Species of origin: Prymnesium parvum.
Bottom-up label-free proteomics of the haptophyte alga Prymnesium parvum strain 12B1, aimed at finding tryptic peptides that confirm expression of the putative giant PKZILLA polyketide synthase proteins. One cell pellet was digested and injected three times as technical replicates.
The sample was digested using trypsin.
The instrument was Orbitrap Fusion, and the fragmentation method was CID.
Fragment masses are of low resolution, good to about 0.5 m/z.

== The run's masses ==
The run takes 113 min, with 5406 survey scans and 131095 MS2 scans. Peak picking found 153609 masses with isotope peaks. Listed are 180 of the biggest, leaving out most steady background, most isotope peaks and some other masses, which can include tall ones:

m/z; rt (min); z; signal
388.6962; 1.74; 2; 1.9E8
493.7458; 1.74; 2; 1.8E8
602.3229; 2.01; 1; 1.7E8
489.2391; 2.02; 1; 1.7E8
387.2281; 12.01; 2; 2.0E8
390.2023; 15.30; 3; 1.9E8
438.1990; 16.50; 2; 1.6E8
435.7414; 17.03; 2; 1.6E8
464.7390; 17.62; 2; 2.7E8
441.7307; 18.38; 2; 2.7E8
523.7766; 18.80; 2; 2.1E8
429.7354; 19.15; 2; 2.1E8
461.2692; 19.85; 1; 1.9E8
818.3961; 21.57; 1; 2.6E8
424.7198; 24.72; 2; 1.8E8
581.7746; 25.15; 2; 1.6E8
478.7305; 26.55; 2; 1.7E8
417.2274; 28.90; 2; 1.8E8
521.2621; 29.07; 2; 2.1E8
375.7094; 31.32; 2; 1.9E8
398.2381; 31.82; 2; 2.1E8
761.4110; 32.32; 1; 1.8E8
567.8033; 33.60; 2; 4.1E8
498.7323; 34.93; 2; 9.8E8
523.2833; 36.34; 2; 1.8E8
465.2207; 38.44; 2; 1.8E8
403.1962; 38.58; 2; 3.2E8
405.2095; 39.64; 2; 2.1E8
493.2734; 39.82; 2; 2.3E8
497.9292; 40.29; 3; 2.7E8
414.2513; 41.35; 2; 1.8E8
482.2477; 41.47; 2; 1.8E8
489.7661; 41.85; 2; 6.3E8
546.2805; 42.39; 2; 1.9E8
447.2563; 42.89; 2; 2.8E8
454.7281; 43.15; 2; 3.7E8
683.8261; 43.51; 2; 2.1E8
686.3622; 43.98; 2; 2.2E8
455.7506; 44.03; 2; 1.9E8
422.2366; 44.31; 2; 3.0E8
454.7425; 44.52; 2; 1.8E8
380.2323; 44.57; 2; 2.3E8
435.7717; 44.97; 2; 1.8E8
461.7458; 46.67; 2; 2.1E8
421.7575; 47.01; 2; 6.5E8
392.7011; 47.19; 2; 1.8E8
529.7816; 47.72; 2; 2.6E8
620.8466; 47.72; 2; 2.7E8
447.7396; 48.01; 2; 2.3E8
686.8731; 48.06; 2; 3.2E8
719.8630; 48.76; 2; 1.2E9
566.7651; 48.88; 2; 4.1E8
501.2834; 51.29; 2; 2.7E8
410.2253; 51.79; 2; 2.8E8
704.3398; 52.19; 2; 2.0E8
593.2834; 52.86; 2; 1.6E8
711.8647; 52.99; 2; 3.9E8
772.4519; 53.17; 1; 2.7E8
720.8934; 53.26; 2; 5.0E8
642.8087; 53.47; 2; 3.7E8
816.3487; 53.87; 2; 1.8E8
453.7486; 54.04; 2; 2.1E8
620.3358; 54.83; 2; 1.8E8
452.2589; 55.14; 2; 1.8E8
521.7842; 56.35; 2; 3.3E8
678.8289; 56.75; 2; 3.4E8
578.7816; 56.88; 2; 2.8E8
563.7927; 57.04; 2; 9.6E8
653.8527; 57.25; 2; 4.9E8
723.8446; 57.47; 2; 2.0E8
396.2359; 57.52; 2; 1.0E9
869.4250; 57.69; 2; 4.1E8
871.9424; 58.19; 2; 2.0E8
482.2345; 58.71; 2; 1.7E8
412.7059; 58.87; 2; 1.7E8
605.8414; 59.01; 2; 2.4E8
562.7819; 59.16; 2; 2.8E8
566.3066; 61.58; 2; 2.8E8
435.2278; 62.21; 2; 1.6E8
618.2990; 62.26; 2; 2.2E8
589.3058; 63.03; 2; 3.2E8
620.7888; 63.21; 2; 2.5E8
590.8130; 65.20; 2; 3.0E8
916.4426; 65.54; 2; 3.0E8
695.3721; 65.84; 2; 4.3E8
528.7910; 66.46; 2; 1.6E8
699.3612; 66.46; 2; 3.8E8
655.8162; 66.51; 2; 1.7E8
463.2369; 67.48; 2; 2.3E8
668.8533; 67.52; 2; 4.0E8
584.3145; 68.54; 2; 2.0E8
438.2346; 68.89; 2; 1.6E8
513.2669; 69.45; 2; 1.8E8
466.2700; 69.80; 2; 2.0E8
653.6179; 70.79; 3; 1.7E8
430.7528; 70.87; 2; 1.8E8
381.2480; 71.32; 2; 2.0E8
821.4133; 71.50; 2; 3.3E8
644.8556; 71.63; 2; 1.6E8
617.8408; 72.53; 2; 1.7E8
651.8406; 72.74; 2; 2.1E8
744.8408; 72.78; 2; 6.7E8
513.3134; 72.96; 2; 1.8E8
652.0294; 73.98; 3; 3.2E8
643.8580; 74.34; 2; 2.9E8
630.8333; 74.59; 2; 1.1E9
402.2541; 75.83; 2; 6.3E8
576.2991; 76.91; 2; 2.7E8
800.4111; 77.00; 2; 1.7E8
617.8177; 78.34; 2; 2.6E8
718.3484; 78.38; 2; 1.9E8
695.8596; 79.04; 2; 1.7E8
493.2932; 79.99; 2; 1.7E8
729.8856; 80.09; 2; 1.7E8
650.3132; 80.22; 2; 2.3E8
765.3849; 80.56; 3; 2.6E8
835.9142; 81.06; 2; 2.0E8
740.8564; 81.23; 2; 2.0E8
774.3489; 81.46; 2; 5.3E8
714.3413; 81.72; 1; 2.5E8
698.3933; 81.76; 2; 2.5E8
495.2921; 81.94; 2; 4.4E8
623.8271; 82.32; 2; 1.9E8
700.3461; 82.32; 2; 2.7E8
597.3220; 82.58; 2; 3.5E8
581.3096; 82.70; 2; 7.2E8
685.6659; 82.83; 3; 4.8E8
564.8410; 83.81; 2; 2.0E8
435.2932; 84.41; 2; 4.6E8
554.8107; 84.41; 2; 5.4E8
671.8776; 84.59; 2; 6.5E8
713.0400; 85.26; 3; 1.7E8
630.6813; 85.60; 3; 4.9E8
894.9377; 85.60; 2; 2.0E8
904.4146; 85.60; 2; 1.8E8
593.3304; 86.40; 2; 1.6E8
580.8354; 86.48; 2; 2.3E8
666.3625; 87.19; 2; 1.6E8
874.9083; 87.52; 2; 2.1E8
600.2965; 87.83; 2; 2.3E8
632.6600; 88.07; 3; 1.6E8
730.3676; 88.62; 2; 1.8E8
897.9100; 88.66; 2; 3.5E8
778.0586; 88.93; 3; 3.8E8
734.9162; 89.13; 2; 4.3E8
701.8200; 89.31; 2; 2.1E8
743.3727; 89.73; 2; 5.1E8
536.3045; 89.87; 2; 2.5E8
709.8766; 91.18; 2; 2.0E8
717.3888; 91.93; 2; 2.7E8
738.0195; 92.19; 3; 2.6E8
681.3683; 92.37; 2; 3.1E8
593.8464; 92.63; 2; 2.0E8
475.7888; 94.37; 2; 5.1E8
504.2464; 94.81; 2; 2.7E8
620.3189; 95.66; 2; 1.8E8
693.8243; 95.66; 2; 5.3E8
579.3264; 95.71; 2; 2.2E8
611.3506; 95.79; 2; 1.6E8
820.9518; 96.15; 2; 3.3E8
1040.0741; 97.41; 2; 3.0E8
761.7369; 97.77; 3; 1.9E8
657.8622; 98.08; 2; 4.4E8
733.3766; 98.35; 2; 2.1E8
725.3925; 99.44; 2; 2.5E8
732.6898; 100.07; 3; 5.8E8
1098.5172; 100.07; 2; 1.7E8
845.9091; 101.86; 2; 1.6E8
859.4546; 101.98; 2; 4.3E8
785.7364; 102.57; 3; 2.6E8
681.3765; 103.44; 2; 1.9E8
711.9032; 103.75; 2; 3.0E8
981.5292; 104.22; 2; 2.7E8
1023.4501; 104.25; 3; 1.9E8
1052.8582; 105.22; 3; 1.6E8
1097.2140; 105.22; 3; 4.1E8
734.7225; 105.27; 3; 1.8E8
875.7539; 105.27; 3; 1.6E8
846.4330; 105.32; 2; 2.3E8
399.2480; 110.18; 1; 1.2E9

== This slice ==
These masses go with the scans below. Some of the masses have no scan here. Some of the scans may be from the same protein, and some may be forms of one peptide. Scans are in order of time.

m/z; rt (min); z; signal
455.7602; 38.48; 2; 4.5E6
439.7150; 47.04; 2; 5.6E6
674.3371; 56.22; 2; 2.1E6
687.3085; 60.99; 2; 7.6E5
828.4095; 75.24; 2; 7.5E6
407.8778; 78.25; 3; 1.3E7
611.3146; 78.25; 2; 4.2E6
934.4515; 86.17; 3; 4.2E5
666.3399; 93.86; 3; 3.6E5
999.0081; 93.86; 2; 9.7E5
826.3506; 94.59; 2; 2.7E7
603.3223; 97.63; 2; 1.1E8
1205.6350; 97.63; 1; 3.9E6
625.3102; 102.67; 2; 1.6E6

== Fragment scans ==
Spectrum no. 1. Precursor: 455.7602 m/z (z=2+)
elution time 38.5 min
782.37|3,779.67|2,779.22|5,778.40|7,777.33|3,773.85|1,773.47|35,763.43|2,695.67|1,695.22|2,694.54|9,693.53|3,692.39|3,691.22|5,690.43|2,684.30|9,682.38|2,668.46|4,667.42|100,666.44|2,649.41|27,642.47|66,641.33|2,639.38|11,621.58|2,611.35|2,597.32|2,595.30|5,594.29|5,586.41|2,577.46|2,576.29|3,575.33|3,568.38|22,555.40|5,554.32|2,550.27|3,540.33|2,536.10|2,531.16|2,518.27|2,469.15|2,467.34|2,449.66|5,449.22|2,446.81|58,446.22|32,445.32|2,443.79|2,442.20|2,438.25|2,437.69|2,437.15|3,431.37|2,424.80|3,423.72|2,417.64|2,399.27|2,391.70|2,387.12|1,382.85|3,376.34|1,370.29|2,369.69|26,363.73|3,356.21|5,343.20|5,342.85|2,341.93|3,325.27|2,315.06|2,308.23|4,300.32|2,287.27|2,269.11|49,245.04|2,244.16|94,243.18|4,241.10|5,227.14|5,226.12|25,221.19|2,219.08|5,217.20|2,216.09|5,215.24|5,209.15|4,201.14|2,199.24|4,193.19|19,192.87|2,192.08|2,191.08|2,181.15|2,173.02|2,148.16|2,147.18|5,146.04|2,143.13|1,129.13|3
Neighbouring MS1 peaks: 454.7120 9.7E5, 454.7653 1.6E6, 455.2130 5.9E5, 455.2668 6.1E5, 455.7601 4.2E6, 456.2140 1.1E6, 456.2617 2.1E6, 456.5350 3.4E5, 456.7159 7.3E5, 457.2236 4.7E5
Rank 1: HMSIVVPK
Certainty: secure, 99%
Protein: Uncharacterized protein (AB1Y20_023029, A0AB34JCP4)
Fragment ions: 129.13 (y1-H2O), 147.18 (y1), 226.12 (y2-H2O or b4-H2O(2+)), 241.10 (a2), 244.16 (y2), 269.11 (b2), 343.20 (y3), 356.21 (b3), 446.81 (precursor-H2O(2+)), 540.33 (a5), 550.27 (b5-H2O), 555.40 (y5), 568.38 (b5), 639.38 (a6), 642.47 (y6), 649.41 (b6-H2O), 667.42 (b6), 668.46 (b6 13C), 773.47 (y7)

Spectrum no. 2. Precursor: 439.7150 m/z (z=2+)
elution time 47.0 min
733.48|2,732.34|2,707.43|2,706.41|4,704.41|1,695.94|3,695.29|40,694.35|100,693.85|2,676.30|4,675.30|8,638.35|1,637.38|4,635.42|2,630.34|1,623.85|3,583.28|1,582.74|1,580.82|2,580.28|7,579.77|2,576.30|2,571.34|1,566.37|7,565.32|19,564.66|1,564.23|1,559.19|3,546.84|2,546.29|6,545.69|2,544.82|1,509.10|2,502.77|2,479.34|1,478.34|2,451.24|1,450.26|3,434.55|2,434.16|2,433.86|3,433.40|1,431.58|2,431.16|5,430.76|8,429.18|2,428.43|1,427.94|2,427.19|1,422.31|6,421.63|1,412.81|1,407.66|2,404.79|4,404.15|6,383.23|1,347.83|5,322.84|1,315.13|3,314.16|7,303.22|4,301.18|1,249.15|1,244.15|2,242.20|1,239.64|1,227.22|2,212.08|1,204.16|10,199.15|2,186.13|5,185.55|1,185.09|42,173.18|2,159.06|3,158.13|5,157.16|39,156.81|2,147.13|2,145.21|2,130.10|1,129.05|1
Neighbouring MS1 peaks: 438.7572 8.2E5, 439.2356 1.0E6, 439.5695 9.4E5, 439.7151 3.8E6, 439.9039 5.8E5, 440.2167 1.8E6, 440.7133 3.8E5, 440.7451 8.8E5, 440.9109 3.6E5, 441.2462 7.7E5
Rank 1: ALEDM[+15.9949]VGK
Certainty: secure, 99%
Protein: Uncharacterized protein (AB1Y20_023029, A0AB34JCP4)
Fragment ions: 157.16 (a2), 185.09 (b2), 204.16 (y2), 303.22 (y3), 314.16 (b3), 429.18 (b4), 430.76 (precursor-H2O(2+)), 450.26 (y4), 565.32 (y5), 566.37 (y5 13C), 675.30 (b6), 694.35 (y6), 695.29 (y6 13C), 732.34 (b7)

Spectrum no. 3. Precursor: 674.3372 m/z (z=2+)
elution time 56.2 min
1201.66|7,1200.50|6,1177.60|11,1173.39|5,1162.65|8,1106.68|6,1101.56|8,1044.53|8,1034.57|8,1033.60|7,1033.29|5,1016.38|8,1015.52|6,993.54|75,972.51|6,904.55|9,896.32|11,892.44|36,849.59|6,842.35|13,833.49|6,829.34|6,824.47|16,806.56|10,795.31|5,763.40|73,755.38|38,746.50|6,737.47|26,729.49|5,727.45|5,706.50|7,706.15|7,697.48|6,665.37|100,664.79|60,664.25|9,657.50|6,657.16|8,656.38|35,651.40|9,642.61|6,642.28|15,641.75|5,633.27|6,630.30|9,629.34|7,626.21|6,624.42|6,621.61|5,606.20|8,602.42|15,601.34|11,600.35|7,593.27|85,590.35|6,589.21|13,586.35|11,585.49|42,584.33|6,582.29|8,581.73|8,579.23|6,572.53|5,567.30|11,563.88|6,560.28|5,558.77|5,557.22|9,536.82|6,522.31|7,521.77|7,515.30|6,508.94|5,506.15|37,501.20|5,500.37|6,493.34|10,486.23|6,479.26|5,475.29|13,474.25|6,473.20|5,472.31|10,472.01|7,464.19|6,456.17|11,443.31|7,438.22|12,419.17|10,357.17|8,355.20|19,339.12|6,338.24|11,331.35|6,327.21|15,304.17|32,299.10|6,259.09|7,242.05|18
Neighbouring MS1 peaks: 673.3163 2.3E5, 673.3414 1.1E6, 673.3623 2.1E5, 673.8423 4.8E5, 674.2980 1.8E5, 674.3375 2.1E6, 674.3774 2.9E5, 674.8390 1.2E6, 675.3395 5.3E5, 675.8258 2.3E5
Rank 1: VAALTEGLSSDER
Certainty: secure, 99%
Protein: La-related protein 7 (AB1Y20_004022, A0AB34J6Y4)
Fragment ions: 242.05 (b3), 304.17 (y2), 327.21 (a4), 355.20 (b4), 419.17 (y3), 438.22 (b5-H2O), 456.17 (b5), 506.15 (y4), 567.30 (b6-H2O), 585.49 (b6), 586.35 (b6 13C), 589.21 (y11(2+)), 593.27 (y5), 624.42 (b7-H2O), 642.28 (b7), 665.37 (precursor-H2O(2+)), 737.47 (b8-H2O), 755.38 (b8), 763.40 (y7), 824.47 (b9-H2O), 842.35 (b9), 892.44 (y8), 993.54 (y9), 1044.53 (b11), 1177.60 (y11)

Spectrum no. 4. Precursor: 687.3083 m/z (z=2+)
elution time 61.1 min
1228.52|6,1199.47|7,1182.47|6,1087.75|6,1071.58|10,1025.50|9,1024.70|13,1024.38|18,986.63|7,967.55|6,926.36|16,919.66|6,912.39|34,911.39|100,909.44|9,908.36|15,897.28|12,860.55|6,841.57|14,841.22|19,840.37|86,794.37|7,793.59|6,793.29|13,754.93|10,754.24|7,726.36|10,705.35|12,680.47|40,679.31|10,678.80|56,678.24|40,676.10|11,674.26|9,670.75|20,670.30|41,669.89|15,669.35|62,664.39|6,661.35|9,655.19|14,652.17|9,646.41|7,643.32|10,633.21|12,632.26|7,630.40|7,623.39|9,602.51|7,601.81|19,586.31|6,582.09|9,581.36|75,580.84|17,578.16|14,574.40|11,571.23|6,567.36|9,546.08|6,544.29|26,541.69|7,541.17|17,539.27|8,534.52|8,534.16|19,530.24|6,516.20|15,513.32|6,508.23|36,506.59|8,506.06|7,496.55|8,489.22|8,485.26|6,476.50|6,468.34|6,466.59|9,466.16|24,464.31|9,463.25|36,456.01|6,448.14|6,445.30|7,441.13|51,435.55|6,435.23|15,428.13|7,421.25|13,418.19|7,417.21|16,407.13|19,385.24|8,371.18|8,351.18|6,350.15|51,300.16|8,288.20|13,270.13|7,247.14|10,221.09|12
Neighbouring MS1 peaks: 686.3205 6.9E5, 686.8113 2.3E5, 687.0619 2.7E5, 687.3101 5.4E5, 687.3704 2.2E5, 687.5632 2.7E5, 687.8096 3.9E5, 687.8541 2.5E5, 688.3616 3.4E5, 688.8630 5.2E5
Rank 1: YGEIAC[+57.0215]VDYQR
Certainty: secure, 99%
Protein: La-related protein 7 (AB1Y20_004022, A0AB34J6Y4)
Fragment ions: 221.09 (b2), 350.15 (b3), 351.18 (b3 13C), 435.23 (a4), 445.30 (b4-H2O), 448.14 (y3-H2O), 463.25 (b4), 464.31 (b4 13C), 466.16 (y3), 516.20 (b5-H2O), 534.16 (b5), 581.36 (y4), 678.24 (precursor-H2O(2+)), 680.47 (y5), 793.29 (b7), 840.37 (y6), 841.22 (y6 13C), 908.36 (b8), 909.44 (b8 13C), 911.39 (y7), 912.39 (y7 13C), 1024.38 (y8), 1071.58 (b9), 1182.47 (b10-NH3), 1199.47 (b10)

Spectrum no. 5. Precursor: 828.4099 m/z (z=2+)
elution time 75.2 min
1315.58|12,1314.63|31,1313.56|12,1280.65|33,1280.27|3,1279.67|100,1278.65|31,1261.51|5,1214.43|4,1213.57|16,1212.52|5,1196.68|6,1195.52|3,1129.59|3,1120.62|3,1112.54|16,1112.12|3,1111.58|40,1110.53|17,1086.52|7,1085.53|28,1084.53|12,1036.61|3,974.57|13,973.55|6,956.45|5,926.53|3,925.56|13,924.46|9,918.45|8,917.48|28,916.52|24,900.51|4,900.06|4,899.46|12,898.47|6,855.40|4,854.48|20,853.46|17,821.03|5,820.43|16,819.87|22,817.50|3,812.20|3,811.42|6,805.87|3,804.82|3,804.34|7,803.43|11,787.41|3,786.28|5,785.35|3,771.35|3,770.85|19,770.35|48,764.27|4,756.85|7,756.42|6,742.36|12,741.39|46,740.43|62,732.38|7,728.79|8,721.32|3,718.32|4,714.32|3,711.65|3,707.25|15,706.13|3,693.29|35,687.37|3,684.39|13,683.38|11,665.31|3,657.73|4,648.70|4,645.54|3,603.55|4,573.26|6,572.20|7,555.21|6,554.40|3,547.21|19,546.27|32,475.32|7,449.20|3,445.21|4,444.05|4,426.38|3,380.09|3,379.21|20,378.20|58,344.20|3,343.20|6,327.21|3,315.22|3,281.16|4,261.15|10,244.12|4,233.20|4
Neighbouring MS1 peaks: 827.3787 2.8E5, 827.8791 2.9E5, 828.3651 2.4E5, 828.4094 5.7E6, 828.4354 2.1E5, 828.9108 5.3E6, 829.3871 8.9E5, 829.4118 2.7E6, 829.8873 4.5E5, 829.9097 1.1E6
Rank 1: SGVVTQC[+57.0215]ALGHPAPYV
Certainty: secure, 99%
Protein: Uncharacterized protein (AB1Y20_023029, A0AB34JCP4)
Fragment ions: 244.12 (b3), 281.16 (y2), 315.22 (a4), 343.20 (b4), 378.20 (y3), 379.21 (y3 13C), 449.20 (y4), 546.27 (y5), 555.21 (b6-NH3), 665.31 (y6-H2O), 683.38 (y6), 714.32 (b7-H2O), 732.38 (b7), 740.43 (y7), 756.42 (y14(2+)), 770.35 (b15(2+)), 785.35 (b8-H2O), 786.28 (b8-NH3), 787.41 (b8-NH3 13C), 803.43 (b8), 804.34 (b8 13C), 853.46 (y8), 898.47 (b9-H2O), 899.46 (b9-NH3), 916.52 (b9), 924.46 (y9), 956.45 (b10-NH3), 973.55 (b10), 1084.53 (y10), 1110.53 (b11), 1195.52 (y11-NH3), 1212.52 (y11), 1261.51 (b13-NH3), 1278.65 (b13), 1313.56 (y12)

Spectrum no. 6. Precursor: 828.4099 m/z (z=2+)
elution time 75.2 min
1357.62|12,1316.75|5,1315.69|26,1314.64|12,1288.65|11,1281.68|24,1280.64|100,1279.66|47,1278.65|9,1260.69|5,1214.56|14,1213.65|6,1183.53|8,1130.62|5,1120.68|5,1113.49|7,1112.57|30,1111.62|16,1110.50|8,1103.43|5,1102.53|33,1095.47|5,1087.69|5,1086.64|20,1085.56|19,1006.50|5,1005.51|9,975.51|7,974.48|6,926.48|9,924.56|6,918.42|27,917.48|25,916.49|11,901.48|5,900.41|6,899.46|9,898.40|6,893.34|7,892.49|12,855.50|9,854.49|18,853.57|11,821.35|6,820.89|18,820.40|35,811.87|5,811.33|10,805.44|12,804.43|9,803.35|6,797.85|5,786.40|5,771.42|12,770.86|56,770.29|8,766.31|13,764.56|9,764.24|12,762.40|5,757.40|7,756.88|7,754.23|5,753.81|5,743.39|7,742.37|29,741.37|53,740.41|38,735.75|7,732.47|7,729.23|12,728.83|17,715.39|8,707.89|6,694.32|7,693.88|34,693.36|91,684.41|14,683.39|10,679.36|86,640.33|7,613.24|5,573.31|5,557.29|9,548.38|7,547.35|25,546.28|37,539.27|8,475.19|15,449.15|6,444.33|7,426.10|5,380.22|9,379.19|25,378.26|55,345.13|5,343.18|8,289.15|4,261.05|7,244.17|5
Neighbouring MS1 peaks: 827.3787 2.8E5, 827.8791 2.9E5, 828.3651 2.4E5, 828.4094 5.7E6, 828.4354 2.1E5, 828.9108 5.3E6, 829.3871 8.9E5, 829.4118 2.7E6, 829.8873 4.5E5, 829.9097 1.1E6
Same precursor as scan 5 and at about the same time. The peaks in common include that scan's b13, y3, y4, y5, y6, y7, y8 and y9.
Rank 1: SGVVTQC[+57.0215]ALGHPAPYV
Certainty: secure, 99%
Protein: Uncharacterized protein (AB1Y20_023029, A0AB34JCP4)
Fragment ions: 244.17 (b3), 343.18 (b4), 378.26 (y3), 444.33 (b5), 449.15 (y4), 546.28 (y5), 683.39 (y6), 715.39 (b7-NH3), 732.47 (b7), 740.41 (y7), 786.40 (b8-NH3), 803.35 (b8), 853.57 (y8), 898.40 (b9-H2O), 899.46 (b9-NH3), 900.41 (b9-NH3 13C), 916.49 (b9), 924.56 (y9), 1110.50 (b11), 1260.69 (b13-H2O), 1278.65 (b13), 1357.62 (b14-H2O)

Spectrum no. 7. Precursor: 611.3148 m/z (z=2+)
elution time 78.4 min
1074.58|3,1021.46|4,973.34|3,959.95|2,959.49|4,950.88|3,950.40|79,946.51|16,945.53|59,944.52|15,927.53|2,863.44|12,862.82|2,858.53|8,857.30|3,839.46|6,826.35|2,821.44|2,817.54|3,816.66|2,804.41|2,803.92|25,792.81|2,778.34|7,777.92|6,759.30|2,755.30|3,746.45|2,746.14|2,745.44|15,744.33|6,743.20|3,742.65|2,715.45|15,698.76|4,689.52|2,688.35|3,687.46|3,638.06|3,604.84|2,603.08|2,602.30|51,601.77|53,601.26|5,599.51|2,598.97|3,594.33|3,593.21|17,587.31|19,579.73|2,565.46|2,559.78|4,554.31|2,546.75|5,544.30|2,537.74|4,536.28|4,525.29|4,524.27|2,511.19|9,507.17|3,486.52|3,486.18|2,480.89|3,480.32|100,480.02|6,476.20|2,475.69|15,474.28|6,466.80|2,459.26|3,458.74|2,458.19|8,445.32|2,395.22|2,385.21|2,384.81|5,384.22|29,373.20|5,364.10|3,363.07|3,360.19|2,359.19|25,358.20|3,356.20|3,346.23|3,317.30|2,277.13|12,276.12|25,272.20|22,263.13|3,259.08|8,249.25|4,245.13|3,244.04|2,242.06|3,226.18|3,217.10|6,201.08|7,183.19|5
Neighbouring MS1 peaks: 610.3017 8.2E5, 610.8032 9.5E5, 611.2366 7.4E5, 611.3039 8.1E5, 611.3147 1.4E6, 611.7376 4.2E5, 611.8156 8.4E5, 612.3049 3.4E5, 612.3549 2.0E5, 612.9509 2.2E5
Rank 1: FDPFKLDSPR
Certainty: secure, 99%
Protein: Uncharacterized protein (AB1Y20_023029, A0AB34JCP4)
Fragment ions: 245.13 (b2-H2O), 263.13 (b2), 272.20 (y2), 359.19 (y3), 474.28 (y4), 475.69 (b8(2+)), 480.32 (y8(2+)), 507.17 (b4), 587.31 (y5), 602.30 (precursor-H2O(2+)), 715.45 (y6), 863.44 (b7), 950.40 (b8), 959.49 (y8), 1074.58 (y9)

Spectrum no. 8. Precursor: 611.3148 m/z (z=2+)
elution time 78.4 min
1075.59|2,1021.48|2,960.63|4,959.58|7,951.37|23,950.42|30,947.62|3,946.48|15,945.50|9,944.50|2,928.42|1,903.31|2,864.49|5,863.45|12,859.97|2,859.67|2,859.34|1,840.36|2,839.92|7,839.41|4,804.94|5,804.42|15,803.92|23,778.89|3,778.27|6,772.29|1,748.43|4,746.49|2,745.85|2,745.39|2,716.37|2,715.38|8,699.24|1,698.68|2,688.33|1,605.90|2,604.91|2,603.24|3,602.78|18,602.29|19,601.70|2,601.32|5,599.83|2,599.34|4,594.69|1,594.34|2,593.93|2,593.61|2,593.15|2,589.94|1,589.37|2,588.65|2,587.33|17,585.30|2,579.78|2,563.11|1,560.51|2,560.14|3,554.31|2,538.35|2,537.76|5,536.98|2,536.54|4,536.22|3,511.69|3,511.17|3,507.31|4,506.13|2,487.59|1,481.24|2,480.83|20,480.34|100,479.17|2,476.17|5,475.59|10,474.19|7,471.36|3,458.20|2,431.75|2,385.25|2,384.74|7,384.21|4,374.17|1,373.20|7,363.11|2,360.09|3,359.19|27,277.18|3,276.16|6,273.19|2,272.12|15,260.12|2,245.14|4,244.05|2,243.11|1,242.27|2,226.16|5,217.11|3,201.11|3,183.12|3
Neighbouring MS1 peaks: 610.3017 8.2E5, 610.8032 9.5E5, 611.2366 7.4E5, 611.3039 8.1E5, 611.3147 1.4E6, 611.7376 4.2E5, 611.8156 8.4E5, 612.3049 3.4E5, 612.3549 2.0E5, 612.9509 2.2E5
The same precursor as scan 7 and at about the same time. The peaks in common include scan 7's b8, y2, y3, y4, y5, y6, y8 and y8(2+).
Rank 1: FDPFKLDSPR
Certainty: secure, 99%
Protein: Uncharacterized protein (AB1Y20_023029, A0AB34JCP4)
Fragment ions: 245.14 (b2-H2O), 272.12 (y2), 359.19 (y3), 431.75 (y7(2+)), 474.19 (y4), 480.34 (y8(2+)), 507.31 (b4), 537.76 (y9(2+)), 587.33 (y5), 602.29 (precursor-H2O(2+)), 715.38 (y6), 716.37 (y6 13C), 748.43 (b6), 863.45 (b7), 864.49 (b7 13C), 950.42 (b8), 951.37 (b8 13C), 959.58 (y8), 960.63 (y8 13C)

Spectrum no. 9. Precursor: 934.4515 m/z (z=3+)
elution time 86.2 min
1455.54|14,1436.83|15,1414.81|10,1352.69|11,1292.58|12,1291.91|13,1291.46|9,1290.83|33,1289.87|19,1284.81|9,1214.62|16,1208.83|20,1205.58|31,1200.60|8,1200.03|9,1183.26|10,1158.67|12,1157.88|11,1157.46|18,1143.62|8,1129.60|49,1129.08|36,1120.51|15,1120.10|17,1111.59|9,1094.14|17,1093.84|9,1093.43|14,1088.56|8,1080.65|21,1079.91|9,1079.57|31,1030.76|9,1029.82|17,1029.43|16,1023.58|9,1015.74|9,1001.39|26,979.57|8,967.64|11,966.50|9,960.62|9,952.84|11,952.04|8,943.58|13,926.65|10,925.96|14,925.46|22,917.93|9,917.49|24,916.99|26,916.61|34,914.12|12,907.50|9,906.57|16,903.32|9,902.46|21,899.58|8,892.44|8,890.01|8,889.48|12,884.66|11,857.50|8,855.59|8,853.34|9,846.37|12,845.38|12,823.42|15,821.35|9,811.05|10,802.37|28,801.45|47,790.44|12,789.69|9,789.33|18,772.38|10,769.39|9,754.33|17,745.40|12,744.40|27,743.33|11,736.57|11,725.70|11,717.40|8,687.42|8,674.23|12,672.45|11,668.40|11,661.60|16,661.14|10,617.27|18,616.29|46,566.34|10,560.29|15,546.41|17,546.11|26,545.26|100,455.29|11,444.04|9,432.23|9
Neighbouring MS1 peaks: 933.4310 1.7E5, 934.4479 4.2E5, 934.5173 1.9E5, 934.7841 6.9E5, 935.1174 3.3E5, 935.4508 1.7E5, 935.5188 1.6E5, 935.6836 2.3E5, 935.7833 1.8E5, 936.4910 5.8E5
Rank 1: FKQPEAASAASEGLAGEGADLGGAAPSWR
Certainty: secure, 98%
Protein: La-related protein 7 (AB1Y20_004022, A0AB34J6Y4)
Fragment ions: 545.26 (y4), 546.11 (y4 13C), 616.29 (y5), 617.27 (y5 13C), 672.45 (y14(2+)), 687.42 (y6), 744.40 (y7), 745.40 (y7 13C), 754.33 (b7-H2O), 772.38 (b7), 801.45 (y8), 802.37 (y8 13C), 857.50 (y18(2+)), 1015.74 (y22(2+)), 1029.43 (y10 or b22(2+)), 1088.56 (b11), 1093.43 (b24(2+)), 1129.08 (b25(2+)), 1157.46 (y12)

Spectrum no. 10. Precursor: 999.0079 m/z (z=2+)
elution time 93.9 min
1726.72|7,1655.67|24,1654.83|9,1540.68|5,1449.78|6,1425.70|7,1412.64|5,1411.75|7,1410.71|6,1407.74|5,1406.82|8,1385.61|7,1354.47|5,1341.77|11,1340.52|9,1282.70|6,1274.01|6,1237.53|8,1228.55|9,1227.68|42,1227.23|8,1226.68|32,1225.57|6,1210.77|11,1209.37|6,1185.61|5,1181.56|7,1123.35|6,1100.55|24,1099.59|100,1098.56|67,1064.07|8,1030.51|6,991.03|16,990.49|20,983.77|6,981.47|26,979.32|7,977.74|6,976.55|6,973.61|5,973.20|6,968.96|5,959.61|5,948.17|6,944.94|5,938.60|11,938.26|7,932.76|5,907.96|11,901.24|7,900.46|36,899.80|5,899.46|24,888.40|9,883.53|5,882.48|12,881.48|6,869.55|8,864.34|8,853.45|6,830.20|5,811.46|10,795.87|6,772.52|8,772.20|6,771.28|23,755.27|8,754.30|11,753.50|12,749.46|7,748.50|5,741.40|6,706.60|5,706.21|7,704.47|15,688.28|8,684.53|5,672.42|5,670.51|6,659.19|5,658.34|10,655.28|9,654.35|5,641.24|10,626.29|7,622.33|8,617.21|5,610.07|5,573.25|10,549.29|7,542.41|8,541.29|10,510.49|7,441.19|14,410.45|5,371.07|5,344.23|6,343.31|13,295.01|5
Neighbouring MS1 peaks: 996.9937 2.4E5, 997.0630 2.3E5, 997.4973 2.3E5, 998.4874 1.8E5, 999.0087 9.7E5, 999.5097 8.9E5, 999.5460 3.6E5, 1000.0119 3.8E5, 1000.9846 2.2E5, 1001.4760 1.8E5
Rank 1: VSALSEAIQPLDEATEAPR
Certainty: probable, 90%
Protein: La-related protein 7 (AB1Y20_004022, A0AB34J6Y4)
Fragment ions: 343.31 (y3), 573.25 (y5), 626.29 (y6-H2O), 658.34 (b7), 659.19 (b7 13C), 670.51 (y12(2+)), 753.50 (b8-H2O), 771.28 (b8), 772.20 (b8 13C), 881.48 (b9-H2O), 882.48 (b9-NH3), 883.53 (b9-NH3 13C), 888.40 (y8), 899.46 (b9), 1098.56 (y10), 1226.68 (y11), 1406.82 (b14-H2O), 1410.71 (y13), 1654.83 (b16)

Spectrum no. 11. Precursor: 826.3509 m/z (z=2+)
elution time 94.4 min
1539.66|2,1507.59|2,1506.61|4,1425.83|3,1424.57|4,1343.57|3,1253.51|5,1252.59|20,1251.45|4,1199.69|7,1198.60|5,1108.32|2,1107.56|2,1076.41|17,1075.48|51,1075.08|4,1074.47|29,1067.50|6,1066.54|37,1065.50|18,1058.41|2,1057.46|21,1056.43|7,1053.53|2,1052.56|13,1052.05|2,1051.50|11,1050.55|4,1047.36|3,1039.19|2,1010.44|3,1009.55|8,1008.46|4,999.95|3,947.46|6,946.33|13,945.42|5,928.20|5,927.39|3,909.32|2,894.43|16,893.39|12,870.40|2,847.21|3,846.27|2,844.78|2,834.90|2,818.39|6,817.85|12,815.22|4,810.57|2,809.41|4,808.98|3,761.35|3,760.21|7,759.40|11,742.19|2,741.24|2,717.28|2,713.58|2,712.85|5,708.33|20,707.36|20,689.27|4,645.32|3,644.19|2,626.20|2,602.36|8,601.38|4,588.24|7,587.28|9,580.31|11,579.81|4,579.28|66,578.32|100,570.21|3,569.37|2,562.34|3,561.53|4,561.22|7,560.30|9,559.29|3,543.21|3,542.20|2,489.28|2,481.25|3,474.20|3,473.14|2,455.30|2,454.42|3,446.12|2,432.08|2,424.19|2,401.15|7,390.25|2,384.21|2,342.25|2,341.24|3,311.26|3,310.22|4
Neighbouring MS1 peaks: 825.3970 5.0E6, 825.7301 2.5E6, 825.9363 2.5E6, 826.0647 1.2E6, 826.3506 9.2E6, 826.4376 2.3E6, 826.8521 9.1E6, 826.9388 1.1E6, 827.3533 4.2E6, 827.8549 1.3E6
Rank 1: LDGDWGDWEPGNYK
Certainty: secure, 99%
Protein: Uncharacterized protein (AB1Y20_023029, A0AB34JCP4)
Fragment ions: 310.22 (y2), 401.15 (b4), 424.19 (y3), 481.25 (y4), 559.29 (a5), 560.30 (y5-H2O), 569.37 (b5-H2O), 578.32 (y5), 587.28 (b5), 689.27 (y6-H2O), 707.36 (y6), 741.24 (b7-H2O), 759.40 (b7), 760.21 (b7 13C), 893.39 (y7), 927.39 (b8-H2O), 945.42 (b8), 1008.46 (y8), 1056.43 (b9-H2O), 1057.46 (b9-NH3), 1058.41 (b9-NH3 13C), 1065.50 (y9), 1074.47 (b9)

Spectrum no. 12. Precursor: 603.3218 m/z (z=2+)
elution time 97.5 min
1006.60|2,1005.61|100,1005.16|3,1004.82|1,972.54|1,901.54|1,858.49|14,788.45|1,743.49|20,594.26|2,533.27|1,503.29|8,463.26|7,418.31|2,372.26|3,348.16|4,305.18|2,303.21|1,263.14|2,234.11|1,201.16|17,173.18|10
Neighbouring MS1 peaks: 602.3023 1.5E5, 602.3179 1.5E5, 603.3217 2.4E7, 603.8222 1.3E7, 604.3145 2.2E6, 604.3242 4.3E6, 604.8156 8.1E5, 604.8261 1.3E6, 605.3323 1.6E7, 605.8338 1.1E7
Rank 1: TVFDPLDLASK
Certainty: secure, 99%
Protein: Uncharacterized protein (AB1Y20_023029, A0AB34JCP4)
Fragment ions: 173.18 (a2), 201.16 (b2), 234.11 (y2), 305.18 (y3), 348.16 (b3), 372.26 (y7(2+)), 418.31 (y4), 463.26 (b4), 503.29 (y9(2+)), 594.26 (precursor-H2O(2+)), 743.49 (y7), 788.45 (b7), 858.49 (y8), 901.54 (b8), 972.54 (b9), 1005.61 (y9), 1006.60 (y9 13C)

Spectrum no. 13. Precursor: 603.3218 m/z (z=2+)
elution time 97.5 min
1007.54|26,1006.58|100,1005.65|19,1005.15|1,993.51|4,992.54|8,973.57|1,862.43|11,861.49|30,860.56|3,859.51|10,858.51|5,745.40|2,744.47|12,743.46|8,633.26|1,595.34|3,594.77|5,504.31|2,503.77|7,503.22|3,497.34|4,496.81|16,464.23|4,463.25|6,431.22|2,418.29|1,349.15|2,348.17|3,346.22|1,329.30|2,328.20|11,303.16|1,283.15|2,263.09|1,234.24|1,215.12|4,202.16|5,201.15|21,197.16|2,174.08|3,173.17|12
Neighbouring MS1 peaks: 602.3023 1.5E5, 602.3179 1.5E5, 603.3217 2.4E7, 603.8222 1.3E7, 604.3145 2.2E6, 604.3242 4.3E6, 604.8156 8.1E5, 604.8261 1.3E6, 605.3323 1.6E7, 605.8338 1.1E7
Same precursor as scan 12 and at about the same time. Recurring here: scan 12's b3, b4, y2, y4, y7, y8, y9 and y9(2+).
Rank 1: TVFDPLDLASK
Certainty: secure, 99%
Protein: Uncharacterized protein (AB1Y20_023029, A0AB34JCP4)
Fragment ions: 173.17 (a2), 201.15 (b2), 234.24 (y2), 348.17 (b3), 418.29 (y4), 463.25 (b4), 503.22 (y9(2+)), 743.46 (y7), 858.51 (y8), 1005.65 (y9)

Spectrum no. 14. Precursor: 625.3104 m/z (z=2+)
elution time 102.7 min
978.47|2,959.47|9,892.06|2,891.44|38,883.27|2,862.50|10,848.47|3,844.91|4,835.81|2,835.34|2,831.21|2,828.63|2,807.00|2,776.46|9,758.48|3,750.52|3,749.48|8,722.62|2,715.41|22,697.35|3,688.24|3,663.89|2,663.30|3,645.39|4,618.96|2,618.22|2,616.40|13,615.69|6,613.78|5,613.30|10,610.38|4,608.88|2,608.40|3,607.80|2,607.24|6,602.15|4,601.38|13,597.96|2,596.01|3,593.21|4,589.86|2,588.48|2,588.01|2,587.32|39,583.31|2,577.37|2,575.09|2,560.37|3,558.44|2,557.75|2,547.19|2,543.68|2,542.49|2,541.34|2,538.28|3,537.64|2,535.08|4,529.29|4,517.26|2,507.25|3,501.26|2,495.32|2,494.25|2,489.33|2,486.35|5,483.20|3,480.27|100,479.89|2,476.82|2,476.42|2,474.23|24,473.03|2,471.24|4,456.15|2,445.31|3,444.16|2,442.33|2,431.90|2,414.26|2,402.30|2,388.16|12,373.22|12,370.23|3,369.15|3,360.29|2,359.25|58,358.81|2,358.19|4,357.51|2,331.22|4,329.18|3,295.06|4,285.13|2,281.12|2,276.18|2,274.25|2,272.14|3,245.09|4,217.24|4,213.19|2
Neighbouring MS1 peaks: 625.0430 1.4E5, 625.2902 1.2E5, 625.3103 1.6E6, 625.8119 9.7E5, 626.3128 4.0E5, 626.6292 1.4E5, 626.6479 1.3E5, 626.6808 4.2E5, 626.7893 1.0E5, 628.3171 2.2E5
Compared with scan 7, the neutral mass is about 27.99 Da heavier. Shared peaks include that scan's y2, y3, y4, y5, y6, y8 and y8(2+). Shifted by that mass: scan 7's b7 to 891.44, b8 to 978.47.
Rank 1: [+27.9949]-FDPFKLDSPR
Certainty: probable, 85%
Protein: Uncharacterized protein (AB1Y20_023029, A0AB34JCP4)
Fragment ions: 272.14 (y2), 359.25 (y3), 360.29 (y3 13C), 388.16 (b3), 474.23 (y4), 480.27 (y8(2+)), 507.25 (a4), 517.26 (b4-H2O), 587.32 (y5), 616.40 (precursor-H2O(2+)), 645.39 (b5-H2O), 663.30 (b5), 715.41 (y6), 758.48 (b6-H2O), 776.46 (b6), 862.50 (y7), 891.44 (b7), 959.47 (y8), 978.47 (b8)

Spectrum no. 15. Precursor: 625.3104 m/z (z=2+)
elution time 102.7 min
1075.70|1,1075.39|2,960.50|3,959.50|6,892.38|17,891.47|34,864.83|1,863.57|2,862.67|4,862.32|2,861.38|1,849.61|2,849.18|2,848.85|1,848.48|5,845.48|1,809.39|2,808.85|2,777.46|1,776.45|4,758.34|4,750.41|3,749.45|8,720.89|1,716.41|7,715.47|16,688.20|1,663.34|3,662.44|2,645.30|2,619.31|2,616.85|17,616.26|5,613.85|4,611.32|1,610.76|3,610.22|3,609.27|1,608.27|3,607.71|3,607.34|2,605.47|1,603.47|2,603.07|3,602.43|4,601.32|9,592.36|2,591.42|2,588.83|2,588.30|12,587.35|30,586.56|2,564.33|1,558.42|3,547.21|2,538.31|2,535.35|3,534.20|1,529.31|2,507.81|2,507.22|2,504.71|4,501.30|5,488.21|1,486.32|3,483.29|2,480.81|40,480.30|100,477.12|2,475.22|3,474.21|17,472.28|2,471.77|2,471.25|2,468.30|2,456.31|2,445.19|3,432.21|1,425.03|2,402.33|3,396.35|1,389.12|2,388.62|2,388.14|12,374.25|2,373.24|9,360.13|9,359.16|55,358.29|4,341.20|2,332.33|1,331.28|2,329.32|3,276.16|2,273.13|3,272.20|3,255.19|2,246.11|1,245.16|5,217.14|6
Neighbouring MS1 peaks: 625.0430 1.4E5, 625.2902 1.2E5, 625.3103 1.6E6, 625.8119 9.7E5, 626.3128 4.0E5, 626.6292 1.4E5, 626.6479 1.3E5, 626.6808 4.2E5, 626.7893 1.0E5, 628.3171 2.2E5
The same precursor as scan 14 and at about the same time. The peaks in common include scan 14's b7, y2, y3, y4, y5, y6, y8 and y8(2+).
Rank 1: [+27.9949]-FDPFKLDSPR
Certainty: probable, 85%
Protein: Uncharacterized protein (AB1Y20_023029, A0AB34JCP4)
Fragment ions: 272.20 (y2), 358.29 (y6(2+)), 359.16 (y3), 388.14 (b3), 474.21 (y4), 475.22 (y4 13C), 480.30 (y8(2+)), 507.22 (a4), 535.35 (b4), 587.35 (y5), 588.30 (y5 13C), 645.30 (b5-H2O), 663.34 (b5), 715.47 (y6), 716.41 (y6 13C), 758.34 (b6-H2O), 776.45 (b6), 777.46 (b6 13C), 891.47 (b7), 892.38 (b7 13C), 959.50 (y8)

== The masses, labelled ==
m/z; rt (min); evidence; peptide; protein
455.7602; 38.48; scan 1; HMSIVVPK; Uncharacterized protein (A0AB34JCP4)
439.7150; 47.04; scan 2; ALEDM[+15.9949]VGK; Uncharacterized protein (A0AB34JCP4)
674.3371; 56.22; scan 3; VAALTEGLSSDER; La-related protein 7 (A0AB34J6Y4)
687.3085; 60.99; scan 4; YGEIAC[+57.0215]VDYQR; La-related protein 7 (A0AB34J6Y4)
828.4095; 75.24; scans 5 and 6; SGVVTQC[+57.0215]ALGHPAPYV; Uncharacterized protein (A0AB34JCP4)
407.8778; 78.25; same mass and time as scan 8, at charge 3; FDPFKLDSPR; Uncharacterized protein (A0AB34JCP4)
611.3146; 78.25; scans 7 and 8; FDPFKLDSPR; Uncharacterized protein (A0AB34JCP4)
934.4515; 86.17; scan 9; FKQPEAASAASEGLAGEGADLGGAAPSWR; La-related protein 7 (A0AB34J6Y4)
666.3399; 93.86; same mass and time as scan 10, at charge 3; VSALSEAIQPLDEATEAPR; La-related protein 7 (A0AB34J6Y4)
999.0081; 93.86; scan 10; VSALSEAIQPLDEATEAPR; La-related protein 7 (A0AB34J6Y4)
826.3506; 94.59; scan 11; LDGDWGDWEPGNYK; Uncharacterized protein (A0AB34JCP4)
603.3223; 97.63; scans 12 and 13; TVFDPLDLASK; Uncharacterized protein (A0AB34JCP4)
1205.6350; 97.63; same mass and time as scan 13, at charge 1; TVFDPLDLASK; Uncharacterized protein (A0AB34JCP4)
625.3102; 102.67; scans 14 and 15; [+27.9949]-FDPFKLDSPR; Uncharacterized protein (A0AB34JCP4)

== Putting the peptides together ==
- Scans 1, 2, 5, 6, 7, 8, 11, 12, 13, 14 and 15: 6 peptides of Uncharacterized protein (AB1Y20_023029, A0AB34JCP4). These scans cover residues 37-44, 50-60, 130-161 and 178-193 of its 193 residues.
- Scans 3, 4, 9 and 10: 4 peptides of La-related protein 7 (AB1Y20_004022, A0AB34J6Y4). These scans cover residues 48-60, 67-85, 472-482 and 491-519 of its 580 residues.